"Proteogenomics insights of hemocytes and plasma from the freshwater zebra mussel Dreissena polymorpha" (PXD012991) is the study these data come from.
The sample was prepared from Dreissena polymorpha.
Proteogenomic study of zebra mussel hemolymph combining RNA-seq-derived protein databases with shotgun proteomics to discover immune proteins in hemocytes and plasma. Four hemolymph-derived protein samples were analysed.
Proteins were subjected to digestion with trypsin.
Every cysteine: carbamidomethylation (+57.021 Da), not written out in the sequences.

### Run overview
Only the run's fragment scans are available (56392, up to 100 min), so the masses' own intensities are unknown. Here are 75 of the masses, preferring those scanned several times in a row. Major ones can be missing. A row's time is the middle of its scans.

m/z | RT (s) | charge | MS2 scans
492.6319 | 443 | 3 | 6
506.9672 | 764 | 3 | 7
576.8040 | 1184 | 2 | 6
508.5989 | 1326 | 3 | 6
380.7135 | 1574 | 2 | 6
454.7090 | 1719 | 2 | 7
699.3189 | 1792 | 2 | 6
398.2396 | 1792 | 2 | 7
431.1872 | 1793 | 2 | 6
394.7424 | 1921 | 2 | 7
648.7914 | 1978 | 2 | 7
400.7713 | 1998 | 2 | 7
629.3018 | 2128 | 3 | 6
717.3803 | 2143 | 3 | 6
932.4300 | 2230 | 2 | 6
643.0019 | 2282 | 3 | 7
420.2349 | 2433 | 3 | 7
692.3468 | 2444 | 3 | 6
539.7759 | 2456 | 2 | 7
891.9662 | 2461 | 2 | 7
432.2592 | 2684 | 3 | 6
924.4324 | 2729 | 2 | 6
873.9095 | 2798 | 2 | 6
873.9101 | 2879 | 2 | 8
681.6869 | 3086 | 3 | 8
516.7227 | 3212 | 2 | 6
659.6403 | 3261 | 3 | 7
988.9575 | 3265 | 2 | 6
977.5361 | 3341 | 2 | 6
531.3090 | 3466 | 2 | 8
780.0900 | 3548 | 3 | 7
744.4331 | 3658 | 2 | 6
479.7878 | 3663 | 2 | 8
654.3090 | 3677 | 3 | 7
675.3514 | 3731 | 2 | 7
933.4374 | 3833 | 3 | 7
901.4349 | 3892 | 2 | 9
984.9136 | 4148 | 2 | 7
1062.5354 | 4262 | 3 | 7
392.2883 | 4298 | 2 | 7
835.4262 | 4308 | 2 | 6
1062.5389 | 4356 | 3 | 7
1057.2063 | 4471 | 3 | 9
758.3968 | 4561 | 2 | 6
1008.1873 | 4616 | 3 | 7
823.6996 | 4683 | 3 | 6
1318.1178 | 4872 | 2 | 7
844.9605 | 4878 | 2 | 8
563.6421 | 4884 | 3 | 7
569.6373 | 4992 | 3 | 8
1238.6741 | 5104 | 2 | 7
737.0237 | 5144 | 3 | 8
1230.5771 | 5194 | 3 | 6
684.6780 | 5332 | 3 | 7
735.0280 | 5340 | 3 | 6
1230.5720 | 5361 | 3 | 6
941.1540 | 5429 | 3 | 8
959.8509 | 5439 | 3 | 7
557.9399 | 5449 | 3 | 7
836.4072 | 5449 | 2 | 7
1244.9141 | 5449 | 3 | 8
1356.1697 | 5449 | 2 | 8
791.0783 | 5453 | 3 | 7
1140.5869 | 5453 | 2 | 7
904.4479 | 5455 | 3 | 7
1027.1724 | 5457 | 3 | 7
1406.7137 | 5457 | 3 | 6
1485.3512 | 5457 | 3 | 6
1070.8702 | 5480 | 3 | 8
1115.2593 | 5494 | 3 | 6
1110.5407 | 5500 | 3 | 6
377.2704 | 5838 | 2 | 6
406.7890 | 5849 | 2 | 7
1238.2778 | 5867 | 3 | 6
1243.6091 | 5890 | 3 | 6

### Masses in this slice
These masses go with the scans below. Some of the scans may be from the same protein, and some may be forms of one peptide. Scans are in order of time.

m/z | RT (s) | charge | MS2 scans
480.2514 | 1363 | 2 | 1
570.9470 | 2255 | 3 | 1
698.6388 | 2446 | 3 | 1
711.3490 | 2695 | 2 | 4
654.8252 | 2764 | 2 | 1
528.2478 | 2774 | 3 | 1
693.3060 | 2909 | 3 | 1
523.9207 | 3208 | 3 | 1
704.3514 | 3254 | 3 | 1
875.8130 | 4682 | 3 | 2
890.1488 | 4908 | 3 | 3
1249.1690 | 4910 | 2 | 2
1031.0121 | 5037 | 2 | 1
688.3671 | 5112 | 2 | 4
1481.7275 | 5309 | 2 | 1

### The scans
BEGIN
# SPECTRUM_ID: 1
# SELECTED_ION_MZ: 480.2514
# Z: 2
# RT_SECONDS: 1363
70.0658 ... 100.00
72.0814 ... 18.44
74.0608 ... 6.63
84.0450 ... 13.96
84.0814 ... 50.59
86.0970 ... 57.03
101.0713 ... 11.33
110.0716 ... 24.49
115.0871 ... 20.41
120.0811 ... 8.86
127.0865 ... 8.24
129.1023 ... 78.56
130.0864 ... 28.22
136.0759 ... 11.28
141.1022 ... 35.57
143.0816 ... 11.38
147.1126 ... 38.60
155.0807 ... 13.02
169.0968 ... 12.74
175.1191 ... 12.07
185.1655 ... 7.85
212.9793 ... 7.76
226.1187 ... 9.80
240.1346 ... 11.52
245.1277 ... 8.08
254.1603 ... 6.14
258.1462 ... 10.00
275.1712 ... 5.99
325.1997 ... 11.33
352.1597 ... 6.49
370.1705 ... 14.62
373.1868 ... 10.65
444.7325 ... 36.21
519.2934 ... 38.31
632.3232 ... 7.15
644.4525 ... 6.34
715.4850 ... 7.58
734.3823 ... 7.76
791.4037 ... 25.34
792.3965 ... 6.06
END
Fragment annotation: 147.1126 is y1 +K, 275.1712 is y2 +Q, 519.2934 is y4 +PF, 734.3823 is y6 +SQ, 791.4037 is y7 +G, 444.7325 is y8++ +P, 169.0968 is b2 +AP, 226.1187 is b3 +G, 129.1023 is y1-H2O, 130.0864 is y1-NH3, 258.1462 is y2-NH3, 141.1022 is a2, 127.0865 is int PG-CO, 155.0807 is int PG, 245.1277 is int PF, 370.1705 is int PGSQ, 373.1868 is int QPF, 70.0658 is immonium P, 84.0450 is immonium Q-NH3, 84.0814 is immonium K-NH3, 101.0713 is immonium Q, 120.0811 is immonium F
Best candidate: APGSQPFQK (0.99)
Source protein: Ran-specific GTPase-activating protein (DPMN_018252, A0A9D4NID5)

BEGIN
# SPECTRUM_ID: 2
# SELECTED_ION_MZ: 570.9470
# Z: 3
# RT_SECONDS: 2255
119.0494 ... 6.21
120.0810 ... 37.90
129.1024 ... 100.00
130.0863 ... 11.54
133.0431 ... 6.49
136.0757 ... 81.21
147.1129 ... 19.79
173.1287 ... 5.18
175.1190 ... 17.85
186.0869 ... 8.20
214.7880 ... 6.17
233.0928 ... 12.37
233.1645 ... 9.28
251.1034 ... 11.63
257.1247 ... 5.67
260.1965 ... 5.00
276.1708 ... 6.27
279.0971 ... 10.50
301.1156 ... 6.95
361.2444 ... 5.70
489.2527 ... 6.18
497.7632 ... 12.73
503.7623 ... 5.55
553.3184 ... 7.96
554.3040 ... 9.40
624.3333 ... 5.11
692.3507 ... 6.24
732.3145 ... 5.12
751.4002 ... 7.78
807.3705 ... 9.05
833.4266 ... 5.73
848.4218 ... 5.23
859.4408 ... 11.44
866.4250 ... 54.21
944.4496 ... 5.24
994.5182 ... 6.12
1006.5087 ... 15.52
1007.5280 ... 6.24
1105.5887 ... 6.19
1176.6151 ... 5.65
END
Fragment annotation: 147.1129 is y1 +K, 859.4408 is y7, 1006.5087 is y8 +F, 503.7623 is y8++, 1105.5887 is y9 +V, 1176.6151 is y10 +A, 624.3333 is y11++ +A, 279.0971 is b2 +YD, 129.1024 is y1-H2O, 130.0863 is y1-NH3, 251.1034 is a2, 257.1247 is int GQA, 301.1156 is int DGQ, 120.0810 is immonium F, 136.0757 is immonium Y
Best candidate: YDGQAAVFGHDFQKK (0.99)
Source protein: E1 ubiquitin-activating enzyme (DPMN_121144, A0A9D4JP70)
Likely interfering peptide: FKDENFTLK, charge 2, m/z 571.30; its peaks: 260.1965 is y2, 276.1708 is b2, 361.2444 is y3, 751.4002 is y6, 866.4250 is y7, 994.5182 is y8

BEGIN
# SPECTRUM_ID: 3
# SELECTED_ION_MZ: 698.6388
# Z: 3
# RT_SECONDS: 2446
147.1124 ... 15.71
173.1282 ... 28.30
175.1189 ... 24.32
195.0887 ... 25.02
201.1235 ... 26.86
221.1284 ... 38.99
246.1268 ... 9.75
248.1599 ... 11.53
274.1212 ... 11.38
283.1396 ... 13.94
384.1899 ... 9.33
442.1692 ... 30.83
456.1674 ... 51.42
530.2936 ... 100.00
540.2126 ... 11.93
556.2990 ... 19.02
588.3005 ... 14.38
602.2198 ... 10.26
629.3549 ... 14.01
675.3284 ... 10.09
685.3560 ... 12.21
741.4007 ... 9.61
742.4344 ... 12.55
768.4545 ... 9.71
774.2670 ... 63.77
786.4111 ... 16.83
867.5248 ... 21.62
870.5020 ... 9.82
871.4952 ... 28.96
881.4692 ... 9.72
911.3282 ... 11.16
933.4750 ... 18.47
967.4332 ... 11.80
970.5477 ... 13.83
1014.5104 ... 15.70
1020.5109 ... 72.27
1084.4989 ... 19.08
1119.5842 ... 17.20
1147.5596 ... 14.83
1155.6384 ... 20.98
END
Fragment annotation: 175.1189 is y1 +R, 1084.4989 is y9, 195.0887 is b2 +HG, 602.2198 is b5 +YED, 774.2670 is b7 +GD, 911.3282 is b8 +H, 456.1674 is b8++, 786.4111 is y7-CH4SO, 933.4750 is y8-CH4SO, 1020.5109 is y9-CH4SO, 1119.5842 is y10-CH4SO, 540.2126 is b10-H2O++
Best candidate: HGYEDGDHVSFTEIQGM[+15.9949]R (0.90)
Source protein: E1 ubiquitin-activating enzyme (DPMN_121144, A0A9D4JP70)

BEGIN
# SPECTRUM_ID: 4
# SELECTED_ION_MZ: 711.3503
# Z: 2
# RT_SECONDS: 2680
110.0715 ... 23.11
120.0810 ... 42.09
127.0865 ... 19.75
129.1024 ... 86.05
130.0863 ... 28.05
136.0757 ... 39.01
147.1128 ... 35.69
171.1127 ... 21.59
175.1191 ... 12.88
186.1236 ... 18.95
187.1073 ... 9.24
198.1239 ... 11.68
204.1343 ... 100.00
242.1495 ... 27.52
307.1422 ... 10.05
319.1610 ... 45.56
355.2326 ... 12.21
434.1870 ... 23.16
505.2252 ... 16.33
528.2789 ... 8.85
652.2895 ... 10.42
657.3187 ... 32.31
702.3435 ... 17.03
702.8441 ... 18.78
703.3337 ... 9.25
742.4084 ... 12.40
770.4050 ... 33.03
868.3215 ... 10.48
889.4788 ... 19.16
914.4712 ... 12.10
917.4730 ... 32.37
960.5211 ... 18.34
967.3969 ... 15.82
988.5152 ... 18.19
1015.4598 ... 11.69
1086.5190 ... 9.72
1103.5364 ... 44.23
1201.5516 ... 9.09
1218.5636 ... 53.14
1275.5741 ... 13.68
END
Fragment annotation: 147.1128 is y1 +K, 204.1343 is y2 +G, 319.1610 is y3 +D, 434.1870 is y4 +D, 505.2252 is y5 +A, 652.2895 is y6 +F, 528.2789 is b4, 657.3187 is b5 +E, 770.4050 is b6 +L, 917.4730 is b7 +F, 988.5152 is b8 +A, 1103.5364 is b9 +D, 1218.5636 is b10 +D, 1275.5741 is b11 +G, 129.1024 is y1-H2O, 130.0863 is y1-NH3, 186.1236 is y2-H2O, 187.1073 is y2-NH3, 1086.5190 is b9-NH3, 742.4084 is a6, 889.4788 is a7, 960.5211 is a8, 702.3435 is p-H2O++, 120.0810 is immonium F, 702.8441 is p-H2O++ isotope
Best candidate: RIEEELFADDGK (0.99)
Source protein: phosphoenolpyruvate carboxykinase (GTP) (DPMN_174514, A0A9D4E6I1)

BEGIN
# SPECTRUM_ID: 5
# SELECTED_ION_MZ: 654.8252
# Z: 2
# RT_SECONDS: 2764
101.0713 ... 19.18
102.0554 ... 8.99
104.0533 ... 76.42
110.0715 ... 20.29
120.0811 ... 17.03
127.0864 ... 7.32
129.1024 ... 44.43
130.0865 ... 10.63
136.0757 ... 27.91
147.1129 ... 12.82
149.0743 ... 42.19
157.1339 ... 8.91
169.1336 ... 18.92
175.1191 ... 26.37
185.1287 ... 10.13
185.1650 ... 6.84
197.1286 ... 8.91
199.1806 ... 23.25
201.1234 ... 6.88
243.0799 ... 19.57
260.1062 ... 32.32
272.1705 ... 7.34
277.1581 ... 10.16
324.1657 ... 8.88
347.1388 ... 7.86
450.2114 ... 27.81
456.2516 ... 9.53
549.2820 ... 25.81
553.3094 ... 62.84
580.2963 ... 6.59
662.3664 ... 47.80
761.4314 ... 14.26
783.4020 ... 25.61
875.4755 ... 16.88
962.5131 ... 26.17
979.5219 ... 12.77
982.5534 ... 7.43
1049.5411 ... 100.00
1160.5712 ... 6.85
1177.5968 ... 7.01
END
Fragment annotation: 175.1191 is y1 +R, 450.2114 is y4 +SGM, 549.2820 is y5 +V, 662.3664 is y6 +L, 761.4314 is y7 +V, 875.4755 is y8 +N, 962.5131 is y9 +S, 1049.5411 is y10 +S, 1177.5968 is y11 +Q, 260.1062 is b2 +MQ, 347.1388 is b3 +S, 1160.5712 is y11-NH3, 580.2963 is y11-H2O++, 243.0799 is b2-NH3, 101.0713 is immonium Q, 104.0533 is immonium M
Best candidate: MQSSNVLVSGMR (0.99)
Source protein: E1 ubiquitin-activating enzyme (DPMN_121144, A0A9D4JP70)

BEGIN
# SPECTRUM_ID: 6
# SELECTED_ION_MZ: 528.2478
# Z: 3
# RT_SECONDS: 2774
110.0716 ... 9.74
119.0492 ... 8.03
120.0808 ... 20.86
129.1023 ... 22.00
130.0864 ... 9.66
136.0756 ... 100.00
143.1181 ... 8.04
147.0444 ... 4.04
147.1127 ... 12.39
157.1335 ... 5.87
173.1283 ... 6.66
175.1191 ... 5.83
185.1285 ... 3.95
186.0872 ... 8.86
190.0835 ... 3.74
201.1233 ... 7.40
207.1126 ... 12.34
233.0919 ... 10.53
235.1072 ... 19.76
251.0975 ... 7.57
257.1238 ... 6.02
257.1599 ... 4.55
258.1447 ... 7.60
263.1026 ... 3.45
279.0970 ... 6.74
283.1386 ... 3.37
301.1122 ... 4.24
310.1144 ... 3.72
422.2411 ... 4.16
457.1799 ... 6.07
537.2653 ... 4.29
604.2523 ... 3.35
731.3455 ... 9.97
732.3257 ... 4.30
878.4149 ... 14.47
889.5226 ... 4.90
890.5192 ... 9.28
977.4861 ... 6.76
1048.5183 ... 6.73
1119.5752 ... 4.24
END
Relative to scan 2, this peptide measures about 128.10 Da lighter. Recurring here: scan 2's b2 and y1. Shifted by that mass: that scan's y7 to 731.3455 (y6 here), y8 to 878.4149 (y7 here), y9 to 977.4861 (y8 here), y10 to 1048.5183 (y9 here).
Fragment annotation: 147.1127 is y1 +K, 422.2411 is y3 +FQ, 537.2653 is y4 +D, 731.3455 is y6 +GH, 878.4149 is y7 +F, 977.4861 is y8 +V, 1048.5183 is y9 +A, 279.0970 is b2 +YD, 129.1023 is y1-H2O, 130.0864 is y1-NH3, 257.1599 is y2-H2O, 258.1447 is y2-NH3, 186.0872 is int GQ, 235.1072 is int DF-CO, 257.1238 is int GQA, 263.1026 is int DF, 301.1122 is int DGQ, 310.1144 is int GHD, 457.1799 is int FGHD, 110.0716 is immonium H, 120.0808 is immonium F, 136.0756 is immonium Y
Best candidate: YDGQAAVFGHDFQK (0.99)
Source protein: E1 ubiquitin-activating enzyme (DPMN_121144, A0A9D4JP70)

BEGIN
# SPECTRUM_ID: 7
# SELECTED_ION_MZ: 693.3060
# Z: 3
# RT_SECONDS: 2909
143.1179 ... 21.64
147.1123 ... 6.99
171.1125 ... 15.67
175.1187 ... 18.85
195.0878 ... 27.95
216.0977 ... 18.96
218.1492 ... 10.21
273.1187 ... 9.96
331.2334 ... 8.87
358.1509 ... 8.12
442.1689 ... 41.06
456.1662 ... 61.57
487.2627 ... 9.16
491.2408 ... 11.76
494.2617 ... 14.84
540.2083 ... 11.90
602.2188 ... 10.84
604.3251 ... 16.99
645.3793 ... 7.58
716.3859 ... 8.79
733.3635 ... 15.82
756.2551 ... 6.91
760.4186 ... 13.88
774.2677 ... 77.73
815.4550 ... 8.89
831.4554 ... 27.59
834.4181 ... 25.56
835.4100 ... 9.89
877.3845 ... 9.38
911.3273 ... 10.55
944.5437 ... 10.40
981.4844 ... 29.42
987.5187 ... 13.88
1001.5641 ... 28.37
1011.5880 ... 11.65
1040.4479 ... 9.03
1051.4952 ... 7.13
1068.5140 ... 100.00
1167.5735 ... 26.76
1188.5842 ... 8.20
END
Against scan 3, this peptide measures about 16.00 Da lighter. Shared peaks include scan 3's b2, b5, b7, b8, b8++ and y1. Moved by the same mass: scan 3's y9 to 1068.5140.
Fragment annotation: 175.1187 is y1 +R, 491.2408 is y4 +QGM, 604.3251 is y5 +I, 733.3635 is y6 +E, 834.4181 is y7 +T, 981.4844 is y8 +F, 1068.5140 is y9 +S, 1167.5735 is y10 +V, 195.0878 is b2 +HG, 358.1509 is b3 +Y, 602.2188 is b5 +ED, 774.2677 is b7 +GD, 911.3273 is b8 +H, 456.1662 is b8++, 1051.4952 is y9-NH3, 756.2551 is b7-H2O, 540.2083 is b10-H2O++
Best candidate: HGYEDGDHVSFTEIQGMR (0.99)
Source protein: E1 ubiquitin-activating enzyme (DPMN_121144, A0A9D4JP70)
Likely interfering peptide: GISQGLADNTVIAK, charge 2, m/z 693.88; its peaks: 147.1123 is y1, 171.1125 is b2, 218.1492 is y2, 331.2334 is y3, 760.4186 is y7, 831.4554 is y8, 944.5437 is y9, 1001.5641 is y10

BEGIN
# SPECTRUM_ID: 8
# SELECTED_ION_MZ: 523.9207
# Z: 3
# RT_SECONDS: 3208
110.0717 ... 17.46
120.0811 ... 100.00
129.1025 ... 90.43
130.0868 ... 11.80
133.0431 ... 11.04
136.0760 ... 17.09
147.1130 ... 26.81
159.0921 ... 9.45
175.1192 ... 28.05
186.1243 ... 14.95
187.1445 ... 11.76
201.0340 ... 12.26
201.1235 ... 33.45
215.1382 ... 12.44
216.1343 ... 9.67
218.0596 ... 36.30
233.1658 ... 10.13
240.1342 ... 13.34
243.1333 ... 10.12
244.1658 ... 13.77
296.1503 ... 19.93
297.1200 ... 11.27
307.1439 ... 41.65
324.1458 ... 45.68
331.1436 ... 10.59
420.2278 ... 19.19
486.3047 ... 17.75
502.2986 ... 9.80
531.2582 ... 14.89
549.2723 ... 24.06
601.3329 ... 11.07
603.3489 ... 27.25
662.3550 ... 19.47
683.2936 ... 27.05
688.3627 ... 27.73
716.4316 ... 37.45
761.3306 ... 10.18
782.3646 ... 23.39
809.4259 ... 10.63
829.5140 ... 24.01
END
Fragment annotation: 147.1130 is y1 +K, 307.1439 is y2 +C, 420.2278 is y3 +I, 549.2723 is y4 +E, 662.3550 is y5 +L, 809.4259 is y6 +F, 216.1343 is b2 +SK, 761.3306 is b7, 129.1025 is y1-H2O, 130.0868 is y1-NH3, 531.2582 is y4-H2O, 120.0811 is immonium F, 133.0431 is immonium C(cam)
Best candidate: SKEDATEFLEICK (0.99)
Source protein: E1 ubiquitin-activating enzyme (DPMN_121144, A0A9D4JP70)
Likely interfering peptide: GCILTVVER, charge 2, m/z 523.79; its peaks: 175.1192 is y1, 218.0596 is b2, 331.1436 is b3, 502.2986 is y4, 603.3489 is y5, 716.4316 is y6, 829.5140 is y7

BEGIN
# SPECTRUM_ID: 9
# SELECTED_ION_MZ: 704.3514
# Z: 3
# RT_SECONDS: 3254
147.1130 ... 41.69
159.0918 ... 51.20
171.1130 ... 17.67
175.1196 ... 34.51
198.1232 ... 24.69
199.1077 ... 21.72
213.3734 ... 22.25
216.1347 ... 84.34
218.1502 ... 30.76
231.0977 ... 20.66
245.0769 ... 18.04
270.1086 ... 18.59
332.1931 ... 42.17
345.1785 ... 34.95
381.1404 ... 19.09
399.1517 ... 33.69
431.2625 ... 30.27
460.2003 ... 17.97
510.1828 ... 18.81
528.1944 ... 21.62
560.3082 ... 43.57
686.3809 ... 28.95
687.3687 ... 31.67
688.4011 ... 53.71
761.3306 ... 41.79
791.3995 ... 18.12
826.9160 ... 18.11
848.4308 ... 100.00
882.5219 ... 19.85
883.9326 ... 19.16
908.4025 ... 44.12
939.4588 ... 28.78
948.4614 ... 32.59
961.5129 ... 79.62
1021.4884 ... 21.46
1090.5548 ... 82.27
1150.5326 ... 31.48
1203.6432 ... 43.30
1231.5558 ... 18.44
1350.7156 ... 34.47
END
Relative to scan 8, the neutral mass is about 541.29 Da heavier. The peaks in common include that scan's b2, b7 and y1. Shifted by that mass: scan 8's y2 to 848.4308 (y7 here), y3 to 961.5129 (y8 here), y4 to 1090.5548 (y9 here), y5 to 1203.6432 (y10 here), y6 to 1350.7156 (y11 here).
Fragment annotation: 147.1130 is y1 +K, 218.1502 is y2 +A, 332.1931 is y3 +N, 431.2625 is y4 +V, 560.3082 is y5 +E, 688.4011 is y6 +K, 848.4308 is y7 +C, 961.5129 is y8 +I, 1090.5548 is y9 +E, 1203.6432 is y10 +L, 1350.7156 is y11 +F, 883.9326 is y15++, 948.4614 is y16++ +E, 216.1347 is b2 +SK, 345.1785 is b3 +E, 460.2003 is b4 +D, 761.3306 is b7 +ATE, 908.4025 is b8 +F, 1021.4884 is b9 +L, 1150.5326 is b10 +E, 939.4588 is y16-H2O++, 198.1232 is b2-H2O, 199.1077 is b2-NH3, 231.0977 is int TE, 245.0769 is int ED
Best candidate: SKEDATEFLEICKEVNAK (0.99)
Source protein: E1 ubiquitin-activating enzyme (DPMN_121144, A0A9D4JP70)

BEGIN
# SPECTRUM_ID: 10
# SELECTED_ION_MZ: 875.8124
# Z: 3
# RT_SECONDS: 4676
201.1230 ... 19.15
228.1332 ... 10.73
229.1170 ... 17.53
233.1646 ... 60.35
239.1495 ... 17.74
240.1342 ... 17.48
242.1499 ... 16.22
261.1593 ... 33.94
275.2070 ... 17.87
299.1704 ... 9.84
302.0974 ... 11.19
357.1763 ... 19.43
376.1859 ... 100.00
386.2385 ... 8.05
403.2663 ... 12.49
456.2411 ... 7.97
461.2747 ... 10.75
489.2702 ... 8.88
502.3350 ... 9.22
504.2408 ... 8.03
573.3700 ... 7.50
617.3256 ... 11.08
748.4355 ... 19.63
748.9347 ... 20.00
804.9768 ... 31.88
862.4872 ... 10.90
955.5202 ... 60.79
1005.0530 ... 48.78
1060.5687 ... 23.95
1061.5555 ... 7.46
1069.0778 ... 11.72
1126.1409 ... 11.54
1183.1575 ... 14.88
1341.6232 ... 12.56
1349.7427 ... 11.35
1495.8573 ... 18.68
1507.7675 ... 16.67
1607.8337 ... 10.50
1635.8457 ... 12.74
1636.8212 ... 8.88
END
Fragment annotation: 275.2070 is y2 +KK, 403.2663 is y3 +Q, 502.3350 is y4 +V, 573.3700 is y5 +A, 1495.8573 is y13, 748.4355 is y13++, 804.9768 is y14++ +L, 862.4872 is y15++ +D, 955.5202 is y17++ +GE, 1005.0530 is y18++ +V, 1069.0778 is y19++ +Q, 261.1593 is b2 +FL, 376.1859 is b3 +D, 489.2702 is b4 +L, 617.3256 is b5 +Q, 386.2385 is y3-NH3, 1060.5687 is y19-NH3++, 233.1646 is a2, 461.2747 is a4, 201.1230 is int LD-CO, 228.1332 is int QV, 229.1170 is int LD, 242.1499 is int LQ, 299.1704 is int AVQ, 302.0974 is int GED, 357.1763 is int DLQ, 456.2411 is int DLQV, 748.9347 is y13++ isotope
Best candidate: FLDLQVGEDLPQAIRDELAVQKK (0.99)
Source protein: phosphoenolpyruvate carboxykinase (GTP) (DPMN_174514, A0A9D4E6I1)

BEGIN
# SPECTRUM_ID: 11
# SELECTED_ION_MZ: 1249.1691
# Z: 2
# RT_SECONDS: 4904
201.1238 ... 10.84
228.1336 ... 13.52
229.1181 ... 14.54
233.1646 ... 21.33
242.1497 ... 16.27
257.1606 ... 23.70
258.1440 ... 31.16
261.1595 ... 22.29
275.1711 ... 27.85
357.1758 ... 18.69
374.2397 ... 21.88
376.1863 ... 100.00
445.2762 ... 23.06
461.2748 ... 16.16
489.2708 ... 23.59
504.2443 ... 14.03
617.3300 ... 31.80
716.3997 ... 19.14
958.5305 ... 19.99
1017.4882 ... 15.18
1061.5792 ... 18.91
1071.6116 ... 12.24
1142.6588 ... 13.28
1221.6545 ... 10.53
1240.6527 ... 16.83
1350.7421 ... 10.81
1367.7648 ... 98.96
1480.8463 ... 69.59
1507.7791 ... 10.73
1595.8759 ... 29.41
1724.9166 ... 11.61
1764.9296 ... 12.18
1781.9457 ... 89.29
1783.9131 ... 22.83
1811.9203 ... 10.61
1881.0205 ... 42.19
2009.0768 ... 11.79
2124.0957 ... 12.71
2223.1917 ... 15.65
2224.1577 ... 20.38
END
Against scan 10, the neutral mass is about 128.09 Da lighter. The peaks in common include that scan's b2, b3, b4 and b5. Shifted by that mass: scan 10's y3 to 275.1711 (y2 here), y4 to 374.2397 (y3 here), y5 to 445.2762 (y4 here), y13 to 1367.7648 (y12 here).
Fragment annotation: 275.1711 is y2 +QK, 374.2397 is y3 +V, 445.2762 is y4 +A, 958.5305 is y8, 1071.6116 is y9 +I, 1142.6588 is y10 +A, 1367.7648 is y12 +PQ, 1480.8463 is y13 +L, 1595.8759 is y14 +D, 1724.9166 is y15 +E, 1781.9457 is y16 +G, 1881.0205 is y17 +V, 2009.0768 is y18 +Q, 1061.5792 is y19++ +L, 261.1595 is b2 +FL, 376.1863 is b3 +D, 489.2708 is b4 +L, 617.3300 is b5 +Q, 716.3997 is b6 +V, 1017.4882 is b9 +GED, 2124.0957 is b19, 257.1606 is y2-H2O, 258.1440 is y2-NH3, 1350.7421 is y12-NH3, 233.1646 is a2, 461.2748 is a4, 1240.6527 is p-NH3++, 201.1238 is int LD-CO, 228.1336 is int QV, 229.1181 is int LD, 242.1497 is int LQ, 357.1758 is int DLQ
Best candidate: FLDLQVGEDLPQAIRDELAVQK (0.99)
Source protein: phosphoenolpyruvate carboxykinase (GTP) (DPMN_174514, A0A9D4E6I1)

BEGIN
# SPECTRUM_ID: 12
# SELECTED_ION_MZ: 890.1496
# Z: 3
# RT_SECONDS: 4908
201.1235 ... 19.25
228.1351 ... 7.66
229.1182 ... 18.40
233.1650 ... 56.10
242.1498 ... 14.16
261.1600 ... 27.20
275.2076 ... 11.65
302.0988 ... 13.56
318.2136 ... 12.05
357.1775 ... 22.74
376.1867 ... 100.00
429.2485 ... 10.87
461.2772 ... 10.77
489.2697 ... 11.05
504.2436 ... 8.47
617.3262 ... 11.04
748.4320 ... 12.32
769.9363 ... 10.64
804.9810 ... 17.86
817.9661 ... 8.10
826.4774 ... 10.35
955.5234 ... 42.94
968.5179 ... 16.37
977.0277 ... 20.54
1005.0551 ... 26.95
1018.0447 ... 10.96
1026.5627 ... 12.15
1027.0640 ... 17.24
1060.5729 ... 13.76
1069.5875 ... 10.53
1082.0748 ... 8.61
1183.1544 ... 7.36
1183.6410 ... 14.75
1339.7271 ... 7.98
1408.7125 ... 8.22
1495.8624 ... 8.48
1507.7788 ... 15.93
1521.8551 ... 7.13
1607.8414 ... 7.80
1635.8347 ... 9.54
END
Fragment annotation: no assignments
Best candidate: unidentified

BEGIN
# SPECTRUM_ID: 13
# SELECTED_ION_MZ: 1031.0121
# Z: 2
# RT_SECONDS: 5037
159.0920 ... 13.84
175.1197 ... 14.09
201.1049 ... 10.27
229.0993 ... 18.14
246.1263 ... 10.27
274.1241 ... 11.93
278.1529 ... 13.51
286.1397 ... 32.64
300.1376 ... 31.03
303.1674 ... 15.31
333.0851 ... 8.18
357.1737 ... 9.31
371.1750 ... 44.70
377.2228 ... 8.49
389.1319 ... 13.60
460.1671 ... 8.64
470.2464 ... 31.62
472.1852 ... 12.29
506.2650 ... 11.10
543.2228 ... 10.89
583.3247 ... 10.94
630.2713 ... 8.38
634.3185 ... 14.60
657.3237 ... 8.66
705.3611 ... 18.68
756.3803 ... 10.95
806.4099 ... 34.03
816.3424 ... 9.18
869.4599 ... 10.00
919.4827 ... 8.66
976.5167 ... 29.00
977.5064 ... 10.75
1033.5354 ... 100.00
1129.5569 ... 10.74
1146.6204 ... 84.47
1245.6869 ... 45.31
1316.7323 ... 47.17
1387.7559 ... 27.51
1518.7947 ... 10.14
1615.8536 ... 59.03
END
Fragment annotation: 278.1529 is y2 +MK, 377.2228 is y3 +V, 506.2650 is y4 +E, 634.3185 is y5 +Q, 705.3611 is y6 +A, 806.4099 is y7 +T, 919.4827 is y8 +I, 976.5167 is y9 +G, 1033.5354 is y10 +G, 1146.6204 is y11 +I, 1245.6869 is y12 +V, 1316.7323 is y13 +A, 1387.7559 is y14 +A, 1518.7947 is y15 +M, 1615.8536 is y16 +P, 286.1397 is b3 +GDL, 543.2228 is b5 +CP, 816.3424 is b8 +MAA, 201.1049 is int PM-CO, 229.0993 is int PM, 246.1263 is int LC-CO, 274.1241 is int LC, 300.1376 is int PMA, 371.1750 is int LCP, 389.1319 is int CPM, 460.1671 is int CPMA, 470.2464 is int PMAAV, 583.3247 is int PMAAVI
Best candidate: GDLCPMAAVIGGITAQEVMK (0.99)
Source protein: E1 ubiquitin-activating enzyme (DPMN_121144, A0A9D4JP70)

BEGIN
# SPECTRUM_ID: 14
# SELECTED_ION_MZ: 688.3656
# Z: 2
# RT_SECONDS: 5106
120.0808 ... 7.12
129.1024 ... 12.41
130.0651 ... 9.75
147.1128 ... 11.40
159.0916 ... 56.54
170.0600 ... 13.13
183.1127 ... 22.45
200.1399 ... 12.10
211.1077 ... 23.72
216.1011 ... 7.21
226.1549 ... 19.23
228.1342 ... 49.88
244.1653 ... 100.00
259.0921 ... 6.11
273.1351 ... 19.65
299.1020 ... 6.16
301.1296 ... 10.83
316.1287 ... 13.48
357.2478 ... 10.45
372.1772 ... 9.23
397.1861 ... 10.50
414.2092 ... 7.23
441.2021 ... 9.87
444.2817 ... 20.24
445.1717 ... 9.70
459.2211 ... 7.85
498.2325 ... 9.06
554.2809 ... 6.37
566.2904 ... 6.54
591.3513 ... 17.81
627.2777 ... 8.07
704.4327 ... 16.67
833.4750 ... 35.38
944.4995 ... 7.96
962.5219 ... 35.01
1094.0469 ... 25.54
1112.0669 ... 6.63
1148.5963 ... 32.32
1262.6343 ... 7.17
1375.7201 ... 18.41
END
Fragment annotation: 147.1128 is y1 +K, 244.1653 is y2 +P, 357.2478 is y3 +L, 444.2817 is y4 +S, 591.3513 is y5 +F, 704.4327 is y6 +L, 833.4750 is y7 +E, 962.5219 is y8 +E, 1148.5963 is y9 +W, 1262.6343 is y10 +N, 228.1342 is b2 +IN, 414.2092 is b3 +W, 129.1024 is y1-H2O, 226.1549 is y2-H2O, 944.4995 is y8-H2O, 566.2904 is y9-NH3++, 211.1077 is b2-NH3, 397.1861 is b3-NH3, 200.1399 is a2, 1375.7201 is p, 259.0921 is int EE, 273.1351 is int NW-CO, 301.1296 is int NW, 316.1287 is int WE, 372.1772 is int EEL, 445.1717 is int WEE, 120.0808 is immonium F, 159.0916 is immonium W
Best candidate: INWEELFSLPK (0.99)
Source protein: phosphoenolpyruvate carboxykinase (GTP) (DPMN_174514, A0A9D4E6I1)

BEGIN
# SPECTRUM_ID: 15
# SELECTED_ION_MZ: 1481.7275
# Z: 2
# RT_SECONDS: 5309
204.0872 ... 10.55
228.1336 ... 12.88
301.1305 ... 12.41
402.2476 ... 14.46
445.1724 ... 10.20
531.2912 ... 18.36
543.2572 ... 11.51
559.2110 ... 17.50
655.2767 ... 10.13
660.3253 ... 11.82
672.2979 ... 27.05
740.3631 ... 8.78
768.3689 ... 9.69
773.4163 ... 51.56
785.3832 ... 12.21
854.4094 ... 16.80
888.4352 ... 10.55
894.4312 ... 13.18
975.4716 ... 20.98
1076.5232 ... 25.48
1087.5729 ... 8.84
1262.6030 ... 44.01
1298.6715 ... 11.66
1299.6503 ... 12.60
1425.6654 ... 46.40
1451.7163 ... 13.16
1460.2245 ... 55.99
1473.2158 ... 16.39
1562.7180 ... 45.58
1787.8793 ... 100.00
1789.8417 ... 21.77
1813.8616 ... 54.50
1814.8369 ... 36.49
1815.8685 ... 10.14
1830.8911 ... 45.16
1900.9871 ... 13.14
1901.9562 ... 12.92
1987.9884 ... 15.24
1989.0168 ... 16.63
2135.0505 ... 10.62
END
Fragment annotation: no assignments
Best candidate: unidentified

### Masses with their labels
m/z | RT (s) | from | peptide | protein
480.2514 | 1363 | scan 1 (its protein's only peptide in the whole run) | APGSQPFQK | Ran-specific GTPase-activating protein (A0A9D4NID5) (rests on one peptide)
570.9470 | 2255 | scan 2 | YDGQAAVFGHDFQKK | E1 ubiquitin-activating enzyme (A0A9D4JP70)
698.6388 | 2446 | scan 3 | HGYEDGDHVSFTEIQGM[+15.9949]R | E1 ubiquitin-activating enzyme (A0A9D4JP70)
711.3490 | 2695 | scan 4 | RIEEELFADDGK | phosphoenolpyruvate carboxykinase (GTP) (A0A9D4E6I1)
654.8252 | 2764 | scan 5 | MQSSNVLVSGMR | E1 ubiquitin-activating enzyme (A0A9D4JP70)
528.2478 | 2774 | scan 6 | YDGQAAVFGHDFQK | E1 ubiquitin-activating enzyme (A0A9D4JP70)
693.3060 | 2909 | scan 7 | HGYEDGDHVSFTEIQGMR | E1 ubiquitin-activating enzyme (A0A9D4JP70)
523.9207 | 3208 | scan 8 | SKEDATEFLEICK | E1 ubiquitin-activating enzyme (A0A9D4JP70)
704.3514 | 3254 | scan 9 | SKEDATEFLEICKEVNAK | E1 ubiquitin-activating enzyme (A0A9D4JP70)
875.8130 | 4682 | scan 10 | FLDLQVGEDLPQAIRDELAVQKK | phosphoenolpyruvate carboxykinase (GTP) (A0A9D4E6I1)
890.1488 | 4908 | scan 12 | unknown | -
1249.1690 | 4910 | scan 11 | FLDLQVGEDLPQAIRDELAVQK | phosphoenolpyruvate carboxykinase (GTP) (A0A9D4E6I1)
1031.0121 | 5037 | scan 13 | GDLCPMAAVIGGITAQEVMK | E1 ubiquitin-activating enzyme (A0A9D4JP70)
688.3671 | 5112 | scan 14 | INWEELFSLPK | phosphoenolpyruvate carboxykinase (GTP) (A0A9D4E6I1)
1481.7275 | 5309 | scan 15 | unknown | -

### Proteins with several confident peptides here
- Scans 2, 3, 5, 6, 7, 8, 9 and 13: 7 peptides of E1 ubiquitin-activating enzyme (DPMN_121144, A0A9D4JP70). These scans cover residues 63-74, 233-250, 344-361, 383-402 and 443-457 of its 1047 residues.
- Scans 4, 10, 11 and 14: 4 peptides of phosphoenolpyruvate carboxykinase (GTP) (DPMN_174514, A0A9D4E6I1). These scans cover residues 593-603 and 616-650 of its 650 residues.